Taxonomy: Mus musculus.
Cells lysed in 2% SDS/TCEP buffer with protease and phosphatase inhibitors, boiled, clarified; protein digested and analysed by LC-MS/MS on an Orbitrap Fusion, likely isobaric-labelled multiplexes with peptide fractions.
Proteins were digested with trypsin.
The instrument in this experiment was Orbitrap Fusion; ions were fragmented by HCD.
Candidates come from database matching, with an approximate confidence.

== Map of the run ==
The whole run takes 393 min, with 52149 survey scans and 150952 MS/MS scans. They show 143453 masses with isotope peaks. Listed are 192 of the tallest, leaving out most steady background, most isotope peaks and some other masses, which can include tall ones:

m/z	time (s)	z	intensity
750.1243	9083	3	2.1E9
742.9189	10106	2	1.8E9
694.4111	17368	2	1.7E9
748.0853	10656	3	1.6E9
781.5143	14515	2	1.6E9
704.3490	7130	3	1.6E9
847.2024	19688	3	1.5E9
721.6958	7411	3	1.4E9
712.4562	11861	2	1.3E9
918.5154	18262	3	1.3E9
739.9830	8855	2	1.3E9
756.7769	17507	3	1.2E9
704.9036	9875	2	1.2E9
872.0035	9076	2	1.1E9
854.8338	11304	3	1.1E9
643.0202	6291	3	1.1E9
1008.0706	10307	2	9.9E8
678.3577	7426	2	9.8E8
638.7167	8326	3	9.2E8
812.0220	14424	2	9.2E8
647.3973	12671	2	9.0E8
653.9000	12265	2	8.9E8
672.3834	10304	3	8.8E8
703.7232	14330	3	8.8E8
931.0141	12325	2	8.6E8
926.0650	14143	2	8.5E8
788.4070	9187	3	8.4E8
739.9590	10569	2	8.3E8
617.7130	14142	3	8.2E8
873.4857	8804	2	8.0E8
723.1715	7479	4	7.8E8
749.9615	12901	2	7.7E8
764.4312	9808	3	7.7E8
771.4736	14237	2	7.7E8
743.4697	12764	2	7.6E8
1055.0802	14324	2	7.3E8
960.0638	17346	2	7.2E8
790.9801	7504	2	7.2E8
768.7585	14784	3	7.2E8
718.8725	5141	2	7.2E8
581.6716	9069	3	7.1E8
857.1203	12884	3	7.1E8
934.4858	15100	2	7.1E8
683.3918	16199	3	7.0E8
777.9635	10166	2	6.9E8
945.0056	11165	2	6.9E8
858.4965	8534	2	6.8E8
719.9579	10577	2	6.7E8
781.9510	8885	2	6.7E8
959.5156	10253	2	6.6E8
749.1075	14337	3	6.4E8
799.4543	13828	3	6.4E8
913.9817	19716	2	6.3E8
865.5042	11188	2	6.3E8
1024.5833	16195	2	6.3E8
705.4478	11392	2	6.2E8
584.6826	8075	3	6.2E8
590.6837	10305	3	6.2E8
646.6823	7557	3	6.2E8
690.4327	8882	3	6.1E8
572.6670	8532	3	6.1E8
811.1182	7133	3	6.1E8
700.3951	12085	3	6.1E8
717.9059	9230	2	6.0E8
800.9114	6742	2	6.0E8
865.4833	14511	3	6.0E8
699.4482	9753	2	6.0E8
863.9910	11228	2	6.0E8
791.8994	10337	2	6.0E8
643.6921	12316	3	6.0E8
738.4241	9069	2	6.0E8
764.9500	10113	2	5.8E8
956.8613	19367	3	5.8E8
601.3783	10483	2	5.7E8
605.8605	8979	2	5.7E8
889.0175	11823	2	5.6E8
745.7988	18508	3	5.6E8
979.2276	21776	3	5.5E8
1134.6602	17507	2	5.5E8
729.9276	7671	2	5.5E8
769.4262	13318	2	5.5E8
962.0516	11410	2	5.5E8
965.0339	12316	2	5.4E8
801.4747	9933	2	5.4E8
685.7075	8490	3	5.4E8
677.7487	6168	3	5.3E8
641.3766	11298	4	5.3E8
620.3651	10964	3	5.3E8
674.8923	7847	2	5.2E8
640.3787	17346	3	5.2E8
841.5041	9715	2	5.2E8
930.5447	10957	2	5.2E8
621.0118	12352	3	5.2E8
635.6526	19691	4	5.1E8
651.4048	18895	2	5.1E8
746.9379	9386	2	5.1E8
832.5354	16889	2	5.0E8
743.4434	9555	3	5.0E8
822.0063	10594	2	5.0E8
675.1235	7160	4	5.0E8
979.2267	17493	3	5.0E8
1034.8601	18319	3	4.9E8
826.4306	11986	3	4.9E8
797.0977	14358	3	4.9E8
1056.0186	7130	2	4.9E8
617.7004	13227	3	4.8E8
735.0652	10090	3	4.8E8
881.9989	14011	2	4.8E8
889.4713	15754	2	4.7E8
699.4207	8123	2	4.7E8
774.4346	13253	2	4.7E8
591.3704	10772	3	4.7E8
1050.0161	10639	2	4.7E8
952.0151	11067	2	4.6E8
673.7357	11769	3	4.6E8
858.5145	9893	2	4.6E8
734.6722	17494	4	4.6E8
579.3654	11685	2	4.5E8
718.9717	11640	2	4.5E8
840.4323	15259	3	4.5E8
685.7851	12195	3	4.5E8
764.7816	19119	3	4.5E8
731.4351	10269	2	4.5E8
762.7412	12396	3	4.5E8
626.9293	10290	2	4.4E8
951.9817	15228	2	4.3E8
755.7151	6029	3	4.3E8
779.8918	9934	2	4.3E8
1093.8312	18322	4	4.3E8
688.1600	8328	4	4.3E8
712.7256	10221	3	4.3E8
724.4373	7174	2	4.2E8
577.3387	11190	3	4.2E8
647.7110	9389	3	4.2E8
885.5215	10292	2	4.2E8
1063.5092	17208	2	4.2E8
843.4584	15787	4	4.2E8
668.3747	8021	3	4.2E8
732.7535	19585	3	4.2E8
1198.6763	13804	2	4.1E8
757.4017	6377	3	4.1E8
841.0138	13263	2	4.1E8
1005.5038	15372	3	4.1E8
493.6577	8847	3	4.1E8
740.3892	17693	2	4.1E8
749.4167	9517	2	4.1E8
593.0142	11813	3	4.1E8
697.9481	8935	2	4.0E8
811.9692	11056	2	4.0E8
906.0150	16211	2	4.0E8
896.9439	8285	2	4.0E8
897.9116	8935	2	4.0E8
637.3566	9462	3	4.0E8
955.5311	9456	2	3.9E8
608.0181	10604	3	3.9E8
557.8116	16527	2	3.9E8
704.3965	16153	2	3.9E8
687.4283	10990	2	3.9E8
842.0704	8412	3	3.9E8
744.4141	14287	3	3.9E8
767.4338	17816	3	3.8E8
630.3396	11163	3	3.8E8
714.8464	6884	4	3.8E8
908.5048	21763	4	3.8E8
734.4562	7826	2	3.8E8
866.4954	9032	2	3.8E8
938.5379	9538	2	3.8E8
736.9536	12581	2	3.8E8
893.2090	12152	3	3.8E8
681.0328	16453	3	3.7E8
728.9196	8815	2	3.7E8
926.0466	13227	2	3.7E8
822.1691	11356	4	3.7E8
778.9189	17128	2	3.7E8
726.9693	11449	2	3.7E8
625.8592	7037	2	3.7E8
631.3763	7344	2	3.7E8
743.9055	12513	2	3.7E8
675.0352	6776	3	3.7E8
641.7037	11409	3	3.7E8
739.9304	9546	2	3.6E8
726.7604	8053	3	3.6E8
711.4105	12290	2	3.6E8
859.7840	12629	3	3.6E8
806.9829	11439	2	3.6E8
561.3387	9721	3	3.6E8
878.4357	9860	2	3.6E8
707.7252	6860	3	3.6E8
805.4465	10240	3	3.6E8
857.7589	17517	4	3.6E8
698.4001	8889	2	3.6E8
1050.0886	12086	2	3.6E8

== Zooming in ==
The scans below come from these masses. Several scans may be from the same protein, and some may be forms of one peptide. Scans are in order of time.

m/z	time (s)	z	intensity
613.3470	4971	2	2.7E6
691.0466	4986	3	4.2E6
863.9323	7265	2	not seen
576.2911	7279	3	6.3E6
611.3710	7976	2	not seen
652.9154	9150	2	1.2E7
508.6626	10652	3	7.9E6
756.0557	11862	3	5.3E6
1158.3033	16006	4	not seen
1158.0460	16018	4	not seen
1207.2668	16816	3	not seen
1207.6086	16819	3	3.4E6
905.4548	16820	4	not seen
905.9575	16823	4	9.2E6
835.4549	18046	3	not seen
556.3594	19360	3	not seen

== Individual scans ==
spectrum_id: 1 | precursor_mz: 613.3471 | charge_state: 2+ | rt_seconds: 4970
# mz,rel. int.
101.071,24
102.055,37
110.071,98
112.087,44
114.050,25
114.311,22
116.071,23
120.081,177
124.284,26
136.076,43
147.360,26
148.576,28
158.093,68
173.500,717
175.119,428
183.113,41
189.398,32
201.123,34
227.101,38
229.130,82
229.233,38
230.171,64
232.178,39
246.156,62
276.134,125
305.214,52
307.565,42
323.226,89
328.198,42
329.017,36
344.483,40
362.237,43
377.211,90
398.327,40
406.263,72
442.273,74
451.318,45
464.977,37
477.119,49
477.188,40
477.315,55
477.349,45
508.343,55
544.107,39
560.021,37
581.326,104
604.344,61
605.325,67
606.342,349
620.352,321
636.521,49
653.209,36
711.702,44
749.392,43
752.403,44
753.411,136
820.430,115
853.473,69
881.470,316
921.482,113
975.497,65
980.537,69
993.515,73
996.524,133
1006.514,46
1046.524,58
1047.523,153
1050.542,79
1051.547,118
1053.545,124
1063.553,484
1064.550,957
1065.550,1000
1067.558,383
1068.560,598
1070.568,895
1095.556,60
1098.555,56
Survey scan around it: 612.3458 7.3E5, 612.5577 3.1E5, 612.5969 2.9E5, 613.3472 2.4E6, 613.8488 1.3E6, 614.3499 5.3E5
Fragment assignments: 175.119 is y1, 246.156 is y2, 620.352 is y5, 749.392 is y6, 820.430 is y7, 406.263 is b1, 606.342 is b3, 753.411 is b4, 881.470 is b5, 980.537 is b6, 158.093 is y1-NH3, 229.130 is y2-NH3, 328.198 is y3-NH3, 853.473 is a5, 604.344 is p-H2O 2+, 101.071 is immonium Q, 102.055 is immonium E, 112.087 is immonium R-NH3, 120.081 is immonium F, 305.214 is tag ion
Possible peptides:
#1 (tmtpro)-TAEFQVAR (confidence 0.99)

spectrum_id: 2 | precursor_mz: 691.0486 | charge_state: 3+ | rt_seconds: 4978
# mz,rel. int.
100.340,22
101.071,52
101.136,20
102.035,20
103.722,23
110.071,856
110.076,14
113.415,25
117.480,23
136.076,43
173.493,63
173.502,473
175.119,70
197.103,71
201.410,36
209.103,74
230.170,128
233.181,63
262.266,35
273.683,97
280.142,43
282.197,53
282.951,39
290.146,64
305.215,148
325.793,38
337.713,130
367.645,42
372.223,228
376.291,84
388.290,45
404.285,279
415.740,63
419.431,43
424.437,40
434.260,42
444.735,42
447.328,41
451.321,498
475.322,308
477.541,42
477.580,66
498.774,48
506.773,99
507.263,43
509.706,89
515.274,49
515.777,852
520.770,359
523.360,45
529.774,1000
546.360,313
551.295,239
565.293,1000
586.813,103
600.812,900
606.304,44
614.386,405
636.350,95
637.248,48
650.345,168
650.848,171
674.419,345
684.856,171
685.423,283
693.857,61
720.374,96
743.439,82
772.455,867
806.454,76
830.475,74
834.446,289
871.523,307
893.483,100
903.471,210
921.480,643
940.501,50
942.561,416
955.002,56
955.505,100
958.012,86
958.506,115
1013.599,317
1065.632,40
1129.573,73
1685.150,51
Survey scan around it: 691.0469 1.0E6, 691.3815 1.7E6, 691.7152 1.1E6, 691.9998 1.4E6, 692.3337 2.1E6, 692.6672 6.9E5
Fragment assignments: 451.321 is y1, 614.386 is y2, 685.423 is y3, 772.455 is y4, 871.523 is y5, 942.561 is y6, 1013.599 is y7, 404.285 is b1, 475.322 is b2, 546.360 is b3, 674.419 is b4, 834.446 is b5, 921.480 is b6, 529.774 is b7 2+, 1129.573 is b8, 565.293 is b8 2+, 600.812 is b9 2+, 650.345 is b10 2+, 693.857 is b11 2+, 903.471 is b6-H2O, 520.770 is b7-H2O 2+, 684.856 is b11-H2O 2+, 720.374 is b12-H2O 2+, 376.291 is a1, 447.328 is a2, 806.454 is a5, 893.483 is a6, 209.103 is internal-HA, 280.142 is internal-HAA, 101.071 is immonium Q, 110.071 is immonium H, 136.076 is immonium Y, 305.215 is tag ion, 650.848 is b10 2+ iso1
Possible peptides:
#1 (tmtpro)-VAAQC(cam)SHAAVSAYK(tmtpro) (confidence 0.99)

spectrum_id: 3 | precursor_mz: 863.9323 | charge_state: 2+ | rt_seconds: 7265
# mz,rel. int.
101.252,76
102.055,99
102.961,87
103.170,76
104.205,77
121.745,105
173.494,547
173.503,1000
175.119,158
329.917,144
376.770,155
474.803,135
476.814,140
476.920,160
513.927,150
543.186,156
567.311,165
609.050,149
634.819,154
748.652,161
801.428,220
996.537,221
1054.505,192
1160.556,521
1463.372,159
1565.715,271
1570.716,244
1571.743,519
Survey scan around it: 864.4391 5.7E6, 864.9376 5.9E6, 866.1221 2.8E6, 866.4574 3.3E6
Fragment assignments: 175.119 is y1, 801.428 is y7, 1160.556 is y10, 567.311 is b2, 1054.505 is b6, 102.055 is immonium E
Possible peptides:
#1 (tmtpro)-FDETEQALANER (confidence 0.90)

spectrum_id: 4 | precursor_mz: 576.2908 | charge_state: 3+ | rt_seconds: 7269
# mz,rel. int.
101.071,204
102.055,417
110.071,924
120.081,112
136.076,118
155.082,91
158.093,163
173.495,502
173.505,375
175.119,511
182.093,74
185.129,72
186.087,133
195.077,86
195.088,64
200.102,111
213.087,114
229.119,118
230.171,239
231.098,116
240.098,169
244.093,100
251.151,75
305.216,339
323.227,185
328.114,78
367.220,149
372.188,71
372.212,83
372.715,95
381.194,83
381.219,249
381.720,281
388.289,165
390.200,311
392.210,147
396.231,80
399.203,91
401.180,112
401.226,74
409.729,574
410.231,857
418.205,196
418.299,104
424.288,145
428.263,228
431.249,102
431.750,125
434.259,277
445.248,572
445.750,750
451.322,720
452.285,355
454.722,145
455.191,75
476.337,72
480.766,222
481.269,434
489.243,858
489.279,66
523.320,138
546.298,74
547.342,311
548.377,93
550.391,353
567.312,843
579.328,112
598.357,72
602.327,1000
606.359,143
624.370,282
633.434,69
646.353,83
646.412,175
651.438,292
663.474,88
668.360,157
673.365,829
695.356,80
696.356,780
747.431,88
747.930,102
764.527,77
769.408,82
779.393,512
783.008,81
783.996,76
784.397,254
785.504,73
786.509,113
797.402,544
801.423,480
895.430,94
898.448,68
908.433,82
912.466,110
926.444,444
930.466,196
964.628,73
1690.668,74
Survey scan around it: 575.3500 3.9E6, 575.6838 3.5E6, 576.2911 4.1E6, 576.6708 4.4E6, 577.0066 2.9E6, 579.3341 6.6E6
Same neutral mass as scan 3, at another charge and at about the same time. The peaks in common include that scan's b2, y1 and y7.
Fragment assignments: 175.119 is y1, 418.205 is y3, 489.243 is y4, 602.327 is y5, 673.365 is y6, 801.423 is y7, 930.466 is y8, 452.285 is b1, 567.312 is b2, 696.356 is b3, 797.402 is b4, 926.444 is b5, 158.093 is y1-NH3, 401.180 is y3-NH3, 784.397 is y7-NH3, 392.210 is y7-H2O 2+, 779.393 is b4-H2O, 908.433 is b5-H2O, 424.288 is a1, 668.360 is a3, 769.408 is a4, 898.448 is a5, 101.071 is immonium Q, 102.055 is immonium E, 120.081 is immonium F, 305.216 is tag ion
Possible peptides:
#1 (tmtpro)-FDETEQALANER (confidence 0.99)

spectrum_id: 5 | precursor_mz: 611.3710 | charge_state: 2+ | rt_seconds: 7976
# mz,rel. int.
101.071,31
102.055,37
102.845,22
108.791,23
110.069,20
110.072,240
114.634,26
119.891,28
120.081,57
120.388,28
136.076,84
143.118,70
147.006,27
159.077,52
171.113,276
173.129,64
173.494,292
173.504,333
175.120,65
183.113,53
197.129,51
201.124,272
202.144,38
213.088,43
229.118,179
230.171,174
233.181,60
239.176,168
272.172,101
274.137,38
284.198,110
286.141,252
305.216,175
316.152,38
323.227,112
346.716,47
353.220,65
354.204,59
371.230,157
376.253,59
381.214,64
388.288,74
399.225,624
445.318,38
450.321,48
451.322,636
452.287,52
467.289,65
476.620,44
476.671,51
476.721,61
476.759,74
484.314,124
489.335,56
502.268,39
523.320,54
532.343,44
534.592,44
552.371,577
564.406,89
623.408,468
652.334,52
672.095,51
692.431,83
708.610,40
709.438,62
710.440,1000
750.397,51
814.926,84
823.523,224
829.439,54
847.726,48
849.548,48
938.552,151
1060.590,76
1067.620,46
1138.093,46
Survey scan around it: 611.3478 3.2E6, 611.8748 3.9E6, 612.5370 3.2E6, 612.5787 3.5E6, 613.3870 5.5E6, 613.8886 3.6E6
Fragment assignments: 451.322 is y1, 552.371 is y2, 623.408 is y3, 710.440 is y4, 823.523 is y5, 938.552 is y6, 171.113 is b2, 284.198 is b3, 399.225 is b4, 692.431 is y4-H2O, 346.716 is y4-H2O 2+, 381.214 is b4-H2O, 143.118 is a2, 371.230 is a4, 159.077 is internal-SA, 173.129 is internal-IS-CO, 183.113 is internal-IS-H2O, 201.124 is internal-IS, 229.118 is internal-LD, 286.141 is internal-GLD, 316.152 is internal-DIS, 305.216 is tag ion
Possible peptides:
#1 LGLDISATK(tmtpro) (confidence 0.99)

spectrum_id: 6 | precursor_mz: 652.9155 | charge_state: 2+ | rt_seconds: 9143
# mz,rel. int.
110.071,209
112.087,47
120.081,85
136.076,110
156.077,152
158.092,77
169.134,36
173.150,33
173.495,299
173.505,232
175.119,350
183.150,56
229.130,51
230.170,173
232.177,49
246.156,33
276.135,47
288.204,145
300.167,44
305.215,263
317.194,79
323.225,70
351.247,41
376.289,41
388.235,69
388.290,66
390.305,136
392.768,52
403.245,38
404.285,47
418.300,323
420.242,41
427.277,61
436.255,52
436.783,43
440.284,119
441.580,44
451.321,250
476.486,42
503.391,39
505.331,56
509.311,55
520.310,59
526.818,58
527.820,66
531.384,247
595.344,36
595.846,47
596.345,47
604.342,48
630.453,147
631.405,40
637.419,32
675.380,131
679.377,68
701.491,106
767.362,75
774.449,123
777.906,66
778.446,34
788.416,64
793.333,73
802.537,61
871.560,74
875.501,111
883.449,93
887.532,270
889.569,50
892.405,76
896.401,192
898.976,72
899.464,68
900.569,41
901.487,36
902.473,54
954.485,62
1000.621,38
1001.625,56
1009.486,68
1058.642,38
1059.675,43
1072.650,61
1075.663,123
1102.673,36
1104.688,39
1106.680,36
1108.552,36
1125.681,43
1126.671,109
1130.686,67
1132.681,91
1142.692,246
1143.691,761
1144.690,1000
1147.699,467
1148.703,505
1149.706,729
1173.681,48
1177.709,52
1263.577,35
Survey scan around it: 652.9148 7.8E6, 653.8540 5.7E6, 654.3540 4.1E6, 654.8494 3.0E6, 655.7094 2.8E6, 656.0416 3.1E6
Fragment assignments: 175.119 is y1, 246.156 is y2, 317.194 is y3, 604.342 is y6, 675.380 is y7, 774.449 is y8, 887.532 is y9, 418.300 is b1, 531.384 is b2, 630.453 is b3, 701.491 is b4, 802.537 is b5, 889.569 is b6, 1059.675 is b8, 158.092 is y1-NH3, 229.130 is y2-NH3, 300.167 is y3-NH3, 871.560 is b6-H2O, 390.305 is a1, 503.391 is a2, 112.087 is immonium R-NH3, 305.215 is tag ion
Possible peptides:
#1 (tmtpro)-LLVATSVAAR (confidence 0.99)

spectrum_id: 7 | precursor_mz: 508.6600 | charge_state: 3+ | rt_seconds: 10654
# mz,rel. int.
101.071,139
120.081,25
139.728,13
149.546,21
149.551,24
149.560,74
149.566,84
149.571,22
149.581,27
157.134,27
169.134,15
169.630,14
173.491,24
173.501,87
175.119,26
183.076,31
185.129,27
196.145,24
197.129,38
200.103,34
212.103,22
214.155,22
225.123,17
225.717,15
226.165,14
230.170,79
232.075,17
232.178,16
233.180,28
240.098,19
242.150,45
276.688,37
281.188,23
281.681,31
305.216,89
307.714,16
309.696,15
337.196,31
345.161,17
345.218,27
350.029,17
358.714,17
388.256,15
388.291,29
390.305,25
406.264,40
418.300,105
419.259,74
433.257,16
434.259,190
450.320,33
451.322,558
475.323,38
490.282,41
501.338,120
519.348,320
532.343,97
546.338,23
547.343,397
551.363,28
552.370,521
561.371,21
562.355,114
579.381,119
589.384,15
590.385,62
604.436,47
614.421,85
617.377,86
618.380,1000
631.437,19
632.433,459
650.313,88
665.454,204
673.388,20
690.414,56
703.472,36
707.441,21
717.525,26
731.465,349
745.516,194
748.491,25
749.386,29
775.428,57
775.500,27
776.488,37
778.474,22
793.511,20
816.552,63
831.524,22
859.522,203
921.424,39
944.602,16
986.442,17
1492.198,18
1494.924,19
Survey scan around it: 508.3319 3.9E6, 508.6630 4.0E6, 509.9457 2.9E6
Fragment assignments: 451.322 is y1, 226.165 is y1 2+, 552.370 is y2, 276.688 is y2 2+, 665.454 is y3, 793.511 is y4, 434.259 is b1, 547.343 is b2, 618.380 is b3, 731.465 is b4, 859.522 is b5, 775.500 is y4-H2O, 776.488 is y4-NH3, 388.256 is y4-H2O 2+, 406.264 is a1, 519.348 is a2, 590.385 is a3, 703.472 is a4, 831.524 is a5, 157.134 is internal-LA-CO, 185.129 is internal-LA, 214.155 is internal-LQ-CO, 242.150 is internal-LQ, 101.071 is immonium Q, 305.216 is tag ion
Possible peptides:
#1 (tmtpro)-ELALQITK(tmtpro) (confidence 0.99)
Probable second peptide in the scan: (tmtpro)-LTLLAQQK(tmtpro) (3+), giving 579.381 is y2, 632.433 is b3, 707.441 is y3, 745.516 is b4, 778.474 is y4, 816.552 is b5

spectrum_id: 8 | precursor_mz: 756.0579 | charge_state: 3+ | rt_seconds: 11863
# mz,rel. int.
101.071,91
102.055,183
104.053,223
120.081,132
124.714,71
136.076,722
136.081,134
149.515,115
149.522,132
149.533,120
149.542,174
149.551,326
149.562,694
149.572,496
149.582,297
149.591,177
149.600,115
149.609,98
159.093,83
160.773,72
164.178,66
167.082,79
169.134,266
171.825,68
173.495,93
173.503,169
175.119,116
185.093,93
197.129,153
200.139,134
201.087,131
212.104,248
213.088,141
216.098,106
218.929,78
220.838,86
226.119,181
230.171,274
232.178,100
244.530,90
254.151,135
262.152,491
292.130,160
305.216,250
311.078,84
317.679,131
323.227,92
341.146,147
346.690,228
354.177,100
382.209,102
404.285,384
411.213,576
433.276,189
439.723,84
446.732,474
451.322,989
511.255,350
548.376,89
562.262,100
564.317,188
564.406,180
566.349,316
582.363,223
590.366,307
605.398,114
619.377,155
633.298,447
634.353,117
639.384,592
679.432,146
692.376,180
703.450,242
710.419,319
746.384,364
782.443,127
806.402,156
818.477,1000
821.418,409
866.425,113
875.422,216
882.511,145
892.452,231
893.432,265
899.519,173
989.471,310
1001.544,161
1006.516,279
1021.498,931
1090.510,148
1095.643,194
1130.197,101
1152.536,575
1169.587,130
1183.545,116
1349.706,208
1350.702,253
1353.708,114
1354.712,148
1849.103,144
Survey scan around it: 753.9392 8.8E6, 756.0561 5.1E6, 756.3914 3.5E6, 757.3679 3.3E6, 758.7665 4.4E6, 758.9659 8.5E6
Fragment assignments: 451.322 is y1, 582.363 is y2, 639.384 is y3, 710.419 is y4, 1001.544 is y6, 433.276 is b1, 564.317 is b2, 692.376 is b3, 821.418 is b4, 892.452 is b5, 1021.498 is b6, 1152.536 is b7, 875.422 is b5-NH3, 101.071 is immonium Q, 102.055 is immonium E, 104.053 is immonium M, 136.076 is immonium Y, 305.216 is tag ion
Possible peptides:
#1 (tmtpro)-QMQEAEMIYQAGMK(tmtpro) (confidence 0.99)
Probable second peptide in the scan: (tmtpro)-GSGQGDSLYPVGYLDK(tmtpro) (3+), giving 566.349 is y2, 634.353 is b4, 679.432 is y3, 806.402 is b6, 893.432 is b7, 899.519 is y5, 1006.516 is b8, 1095.643 is y7, 1169.587 is b9

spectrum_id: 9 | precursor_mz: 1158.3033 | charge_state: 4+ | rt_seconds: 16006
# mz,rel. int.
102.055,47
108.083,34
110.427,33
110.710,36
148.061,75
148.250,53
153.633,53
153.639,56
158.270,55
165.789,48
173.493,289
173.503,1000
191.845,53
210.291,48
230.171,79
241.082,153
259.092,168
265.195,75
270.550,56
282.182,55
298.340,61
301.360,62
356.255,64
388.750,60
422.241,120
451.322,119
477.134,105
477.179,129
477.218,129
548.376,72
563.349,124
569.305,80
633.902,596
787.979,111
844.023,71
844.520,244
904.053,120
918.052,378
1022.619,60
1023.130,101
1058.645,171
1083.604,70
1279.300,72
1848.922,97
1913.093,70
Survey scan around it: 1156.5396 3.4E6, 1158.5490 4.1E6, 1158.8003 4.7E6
Fragment assignments: 148.061 is y1, 633.902 is b6 2+, 787.979 is b9 2+, 844.520 is b10 2+, 918.052 is b11 2+, 1023.130 is b13 2+, 1058.645 is b14 2+, 259.092 is y2-H2O, 282.182 is internal-PLA, 422.241 is internal-PPNL, 102.055 is immonium E
Possible peptides:
#1 (tmtpro)-SISEIK(tmtpro)PPNLFPLAPQEITHC(cam)HDEDDDEEEEEEE at M+1 (confidence 0.60)
#2 something unlisted (confidence 0.40)

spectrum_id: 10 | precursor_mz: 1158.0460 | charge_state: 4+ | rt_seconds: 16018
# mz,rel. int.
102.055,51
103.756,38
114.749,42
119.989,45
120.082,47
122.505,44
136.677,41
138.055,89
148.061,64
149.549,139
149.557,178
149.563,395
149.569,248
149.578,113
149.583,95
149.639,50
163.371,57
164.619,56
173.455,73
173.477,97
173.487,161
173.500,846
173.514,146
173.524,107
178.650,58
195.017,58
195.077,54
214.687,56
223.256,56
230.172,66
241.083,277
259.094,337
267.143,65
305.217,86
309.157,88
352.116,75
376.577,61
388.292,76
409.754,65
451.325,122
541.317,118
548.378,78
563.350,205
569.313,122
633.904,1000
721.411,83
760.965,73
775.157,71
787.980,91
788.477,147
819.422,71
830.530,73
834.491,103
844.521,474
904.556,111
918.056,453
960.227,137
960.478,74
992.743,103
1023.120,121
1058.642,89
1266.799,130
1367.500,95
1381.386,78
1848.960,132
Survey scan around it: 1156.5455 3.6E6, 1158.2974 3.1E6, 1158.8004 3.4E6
Fragment assignments: 148.061 is y1, 721.411 is b4, 834.491 is b5, 1266.799 is b6, 633.904 is b6 2+, 787.980 is b9 2+, 844.521 is b10 2+, 918.056 is b11 2+, 1023.120 is b13 2+, 1058.642 is b14 2+, 259.094 is y2-H2O, 309.157 is internal-PPN, 569.313 is internal-PPNLF, 102.055 is immonium E, 120.082 is immonium F, 305.217 is tag ion, 788.477 is b9 2+ iso1
Possible peptides:
#1 (tmtpro)-SISEIK(tmtpro)PPNLFPLAPQEITHC(cam)HDEDDDEEEEEEE (confidence 0.90)

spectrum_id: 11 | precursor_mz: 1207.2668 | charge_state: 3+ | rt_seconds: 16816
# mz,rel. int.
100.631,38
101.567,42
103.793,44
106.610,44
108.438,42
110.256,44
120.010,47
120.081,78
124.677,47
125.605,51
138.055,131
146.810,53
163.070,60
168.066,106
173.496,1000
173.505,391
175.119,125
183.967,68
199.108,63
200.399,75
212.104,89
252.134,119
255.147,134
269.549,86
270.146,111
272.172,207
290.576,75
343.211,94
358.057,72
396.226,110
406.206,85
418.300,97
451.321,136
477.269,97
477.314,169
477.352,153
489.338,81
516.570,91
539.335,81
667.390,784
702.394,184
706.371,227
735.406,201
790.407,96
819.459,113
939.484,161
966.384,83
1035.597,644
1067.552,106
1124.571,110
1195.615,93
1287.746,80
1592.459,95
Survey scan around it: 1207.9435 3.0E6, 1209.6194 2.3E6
Fragment assignments: 175.119 is y1, 272.172 is y2, 343.211 is y3, 667.390 is y6, 1035.597 is y10, 418.300 is b1, 489.338 is b2, 735.406 is b4, 939.484 is b6, 1067.552 is b8, 1124.571 is b9, 1195.615 is b10, 255.147 is y2-NH3, 252.134 is internal-PTA-H2O, 270.146 is internal-PTA, 396.226 is internal-PNLA, 120.081 is immonium F
Possible peptides:
#1 (tmtpro)-LAMDFGGAGAAQQGLTDSC(cam)QSGGVPTAVPNLAPR at M+1 (confidence 0.40)
#2 (tmtpro)-LAMDFGGAGAAQQGLTDSC(cam)Q(deam)SGGVPTAVPNLAPR (confidence 0.25)
#3 (tmtpro)-LAMDFGGAGAAQQ(deam)GLTDSC(cam)QSGGVPTAVPNLAPR (confidence 0.10)
#4 (tmtpro)-LAMDFGGAGAAQ(deam)QGLTDSC(cam)QSGGVPTAVPNLAPR (confidence 0.10)

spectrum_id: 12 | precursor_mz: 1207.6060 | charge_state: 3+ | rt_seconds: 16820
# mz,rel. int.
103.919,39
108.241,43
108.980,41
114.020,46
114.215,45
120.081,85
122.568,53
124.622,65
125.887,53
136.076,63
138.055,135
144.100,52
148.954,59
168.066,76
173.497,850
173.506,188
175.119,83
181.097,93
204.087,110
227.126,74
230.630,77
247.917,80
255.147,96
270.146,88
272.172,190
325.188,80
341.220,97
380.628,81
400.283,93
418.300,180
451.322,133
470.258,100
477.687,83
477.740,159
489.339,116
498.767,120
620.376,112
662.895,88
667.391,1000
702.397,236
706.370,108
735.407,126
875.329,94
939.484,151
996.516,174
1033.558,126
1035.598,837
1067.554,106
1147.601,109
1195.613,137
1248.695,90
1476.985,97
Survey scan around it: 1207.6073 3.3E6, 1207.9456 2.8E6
Fragment assignments: 175.119 is y1, 272.172 is y2, 667.391 is y6, 1035.598 is y10, 418.300 is b1, 489.339 is b2, 620.376 is b3, 735.407 is b4, 996.516 is b7, 1067.554 is b8, 1195.613 is b10, 255.147 is y2-NH3, 270.146 is internal-PTA, 325.188 is internal-PNL, 120.081 is immonium F
Possible peptides:
#1 (tmtpro)-LAMDFGGAGAAQQGLTDSC(cam)QSGGVPTAVPNLAPR at M+2 (confidence 0.85)
#2 something unlisted (confidence 0.15)

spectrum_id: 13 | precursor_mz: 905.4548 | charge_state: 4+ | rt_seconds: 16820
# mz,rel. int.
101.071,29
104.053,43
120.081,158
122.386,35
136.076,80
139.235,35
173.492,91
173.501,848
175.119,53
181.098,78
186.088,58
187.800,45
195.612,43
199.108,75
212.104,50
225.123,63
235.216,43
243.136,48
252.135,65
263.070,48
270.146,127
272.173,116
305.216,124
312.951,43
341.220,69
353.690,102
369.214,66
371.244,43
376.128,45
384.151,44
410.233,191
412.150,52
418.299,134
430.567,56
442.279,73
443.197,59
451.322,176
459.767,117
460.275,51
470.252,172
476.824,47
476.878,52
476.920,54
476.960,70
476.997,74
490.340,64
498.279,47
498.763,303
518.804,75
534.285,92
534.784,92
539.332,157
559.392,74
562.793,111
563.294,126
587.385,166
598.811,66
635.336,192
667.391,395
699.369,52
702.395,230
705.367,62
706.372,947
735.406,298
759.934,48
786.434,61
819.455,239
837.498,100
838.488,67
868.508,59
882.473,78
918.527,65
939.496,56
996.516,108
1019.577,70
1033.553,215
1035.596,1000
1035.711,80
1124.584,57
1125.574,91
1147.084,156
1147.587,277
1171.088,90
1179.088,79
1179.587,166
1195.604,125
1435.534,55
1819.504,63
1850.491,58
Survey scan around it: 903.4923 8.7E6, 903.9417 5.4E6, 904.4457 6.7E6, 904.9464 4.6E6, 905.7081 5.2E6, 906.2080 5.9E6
Fragment assignments: 175.119 is y1, 272.173 is y2, 667.391 is y6, 837.498 is y8, 1035.596 is y10, 418.299 is b1, 735.406 is b4, 882.473 is b5, 939.496 is b6, 996.516 is b7, 1124.584 is b9, 1195.604 is b10, 186.088 is internal-GGA, 252.135 is internal-PTA-H2O, 270.146 is internal-PTA, 369.214 is internal-VPTA, 376.128 is internal-SC(cam)Q, 101.071 is immonium Q, 104.053 is immonium M, 120.081 is immonium F, 305.216 is tag ion
Possible peptides:
#1 (tmtpro)-LAMDFGGAGAAQQGLTDSC(cam)QSGGVPTAVPNLAPR (confidence 0.90)

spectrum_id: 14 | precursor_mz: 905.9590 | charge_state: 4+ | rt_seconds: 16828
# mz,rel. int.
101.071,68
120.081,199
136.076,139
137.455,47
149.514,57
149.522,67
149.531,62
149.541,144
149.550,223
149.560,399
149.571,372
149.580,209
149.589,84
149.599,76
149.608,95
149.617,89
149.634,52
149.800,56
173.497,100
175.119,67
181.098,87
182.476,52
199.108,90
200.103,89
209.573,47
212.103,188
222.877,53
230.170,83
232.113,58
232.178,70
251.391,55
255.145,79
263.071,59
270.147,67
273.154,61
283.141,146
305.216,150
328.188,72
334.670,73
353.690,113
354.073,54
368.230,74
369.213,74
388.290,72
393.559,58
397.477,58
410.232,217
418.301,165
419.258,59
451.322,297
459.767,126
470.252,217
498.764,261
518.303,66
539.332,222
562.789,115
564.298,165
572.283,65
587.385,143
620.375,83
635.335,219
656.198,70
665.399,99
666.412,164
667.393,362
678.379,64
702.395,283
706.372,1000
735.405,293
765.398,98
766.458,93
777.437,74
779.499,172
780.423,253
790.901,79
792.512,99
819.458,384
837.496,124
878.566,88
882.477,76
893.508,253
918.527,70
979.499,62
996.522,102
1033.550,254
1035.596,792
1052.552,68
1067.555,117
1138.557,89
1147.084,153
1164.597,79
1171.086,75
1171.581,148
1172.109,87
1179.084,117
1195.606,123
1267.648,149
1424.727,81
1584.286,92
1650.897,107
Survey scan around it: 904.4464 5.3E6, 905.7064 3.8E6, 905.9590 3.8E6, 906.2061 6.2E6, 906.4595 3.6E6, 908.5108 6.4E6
Fragment assignments: 175.119 is y1, 667.393 is y6, 766.458 is y7, 837.496 is y8, 419.258 is y8 2+, 1035.596 is y10, 518.303 is y10 2+, 418.301 is b1, 620.375 is b3, 735.405 is b4, 882.477 is b5, 996.522 is b7, 1067.555 is b8, 1195.606 is b10, 255.145 is y2-NH3, 1267.648 is y26-H2O 2+, 200.103 is internal-AGA, 270.147 is internal-PTA, 369.213 is internal-VPTA, 101.071 is immonium Q, 120.081 is immonium F, 305.216 is tag ion
Possible peptides:
#1 (tmtpro)-LAMDFGGAGAAQQGLTDSC(cam)QSGGVPTAVPNLAPR at M+2 (confidence 0.85)
#2 something unlisted (confidence 0.15)

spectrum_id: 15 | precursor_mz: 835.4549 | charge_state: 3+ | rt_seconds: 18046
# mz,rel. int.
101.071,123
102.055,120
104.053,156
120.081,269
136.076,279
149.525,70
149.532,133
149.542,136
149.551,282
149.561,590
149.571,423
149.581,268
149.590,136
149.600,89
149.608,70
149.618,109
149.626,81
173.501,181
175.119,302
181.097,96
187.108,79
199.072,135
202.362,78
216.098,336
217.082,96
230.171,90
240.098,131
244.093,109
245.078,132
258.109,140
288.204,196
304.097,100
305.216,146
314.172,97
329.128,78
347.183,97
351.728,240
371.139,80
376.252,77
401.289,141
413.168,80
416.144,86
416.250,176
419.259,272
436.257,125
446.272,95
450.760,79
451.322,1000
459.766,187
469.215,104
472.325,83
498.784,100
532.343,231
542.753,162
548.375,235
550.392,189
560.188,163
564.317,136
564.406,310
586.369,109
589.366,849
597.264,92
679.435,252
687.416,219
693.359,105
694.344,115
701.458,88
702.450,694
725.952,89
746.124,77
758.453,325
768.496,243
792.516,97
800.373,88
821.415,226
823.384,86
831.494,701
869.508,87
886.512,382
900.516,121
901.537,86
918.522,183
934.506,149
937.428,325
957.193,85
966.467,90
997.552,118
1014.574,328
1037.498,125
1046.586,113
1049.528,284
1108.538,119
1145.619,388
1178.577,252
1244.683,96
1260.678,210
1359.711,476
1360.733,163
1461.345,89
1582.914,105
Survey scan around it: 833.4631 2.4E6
Fragment assignments: 175.119 is y1, 288.204 is y2, 401.289 is y3, 472.325 is y4, 586.369 is y5, 687.416 is y6, 758.453 is y7, 886.512 is y8, 1014.574 is y9, 1145.619 is y10, 1244.683 is y11, 1359.711 is y12, 419.259 is b1, 532.343 is b2, 589.366 is b3, 702.450 is b4, 831.494 is b5, 918.522 is b6, 1046.586 is b7, 1260.678 is b9, 997.552 is y9-NH3, 498.784 is y9-H2O 2+, 900.516 is b6-H2O, 314.172 is internal-VDV, 101.071 is immonium Q, 102.055 is immonium E, 104.053 is immonium M, 305.216 is tag ion
Possible peptides:
#1 (tmtpro)-NLGIESQVDVMQQATNAILR (confidence 0.99)

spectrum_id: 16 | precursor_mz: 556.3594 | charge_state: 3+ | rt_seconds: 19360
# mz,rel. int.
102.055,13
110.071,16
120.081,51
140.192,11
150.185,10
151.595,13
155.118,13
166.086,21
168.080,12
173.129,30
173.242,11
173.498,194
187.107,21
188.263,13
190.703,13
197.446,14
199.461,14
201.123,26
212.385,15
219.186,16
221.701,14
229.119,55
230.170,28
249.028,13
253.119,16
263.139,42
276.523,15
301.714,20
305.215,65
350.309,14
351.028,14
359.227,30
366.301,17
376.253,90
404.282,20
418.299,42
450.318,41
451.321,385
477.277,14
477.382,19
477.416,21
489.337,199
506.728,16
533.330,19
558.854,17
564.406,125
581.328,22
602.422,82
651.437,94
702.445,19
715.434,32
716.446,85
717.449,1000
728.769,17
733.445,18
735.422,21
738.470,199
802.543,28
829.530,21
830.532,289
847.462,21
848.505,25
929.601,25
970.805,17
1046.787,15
Fragment assignments: 451.321 is y1, 564.406 is y2, 651.437 is y3, 738.470 is y4, 533.330 is y7 2+, 376.253 is b1, 489.337 is b2, 602.422 is b3, 717.449 is b4, 830.532 is b5, 929.601 is b6, 802.543 is a5, 173.129 is internal-SL-CO, 187.107 is internal-VS, 201.123 is internal-SL, 229.119 is internal-ID, 305.215 is tag ion
Possible peptides:
#1 (tmtpro)-ALIDIVSSLK(tmtpro) (confidence 0.99)

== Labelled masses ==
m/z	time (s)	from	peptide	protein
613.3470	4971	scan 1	(tmtpro)-TAEFQVAR	Farsb
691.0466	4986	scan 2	(tmtpro)-VAAQC(cam)SHAAVSAYK(tmtpro)	Ptrh2
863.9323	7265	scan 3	(tmtpro)-FDETEQALANER	Ddx46
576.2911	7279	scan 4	(tmtpro)-FDETEQALANER	Ddx46
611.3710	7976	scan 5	LGLDISATK(tmtpro)	Farsb
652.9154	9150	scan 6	(tmtpro)-LLVATSVAAR	Ddx46
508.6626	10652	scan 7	(tmtpro)-ELALQITK(tmtpro)	Ddx46
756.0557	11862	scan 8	(tmtpro)-QMQEAEMIYQAGMK(tmtpro)	Sel1l
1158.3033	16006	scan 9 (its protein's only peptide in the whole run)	(tmtpro)-SISEIK(tmtpro)PPNLFPLAPQEITHC(cam)HDEDDDEEEEEEE at M+1 (uncertain)	Nt5c2, if the peptide is right (rests on one peptide)
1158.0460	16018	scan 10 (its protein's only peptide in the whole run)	(tmtpro)-SISEIK(tmtpro)PPNLFPLAPQEITHC(cam)HDEDDDEEEEEEE	Nt5c2 (rests on one peptide)
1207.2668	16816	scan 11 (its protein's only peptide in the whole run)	(tmtpro)-LAMDFGGAGAAQQGLTDSC(cam)QSGGVPTAVPNLAPR at M+1 (uncertain)	Pabpc4 (rests on one peptide)
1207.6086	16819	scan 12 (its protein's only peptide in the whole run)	(tmtpro)-LAMDFGGAGAAQQGLTDSC(cam)QSGGVPTAVPNLAPR at M+2	Pabpc4 (rests on one peptide)
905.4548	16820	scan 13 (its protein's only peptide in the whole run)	(tmtpro)-LAMDFGGAGAAQQGLTDSC(cam)QSGGVPTAVPNLAPR	Pabpc4 (rests on one peptide)
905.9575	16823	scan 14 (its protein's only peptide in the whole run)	(tmtpro)-LAMDFGGAGAAQQGLTDSC(cam)QSGGVPTAVPNLAPR at M+2	Pabpc4 (rests on one peptide)
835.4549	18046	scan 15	(tmtpro)-NLGIESQVDVMQQATNAILR	Ddx46
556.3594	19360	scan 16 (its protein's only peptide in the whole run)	(tmtpro)-ALIDIVSSLK(tmtpro)	Fads2 (rests on one peptide)

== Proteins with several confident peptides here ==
- Scans 1 and 5: 2 peptides of Phenylalanine--tRNA ligase beta subunit (Farsb, Q9WUA2). These scans cover residues 427-435 and 444-451 of its 589 residues.
- Scans 3, 4, 6, 7 and 15: 4 peptides of Probable ATP-dependent RNA helicase DDX46 (Ddx46, Q569Z5). These scans cover residues 456-463, 672-681, 780-791 and 864-883 of its 1032 residues.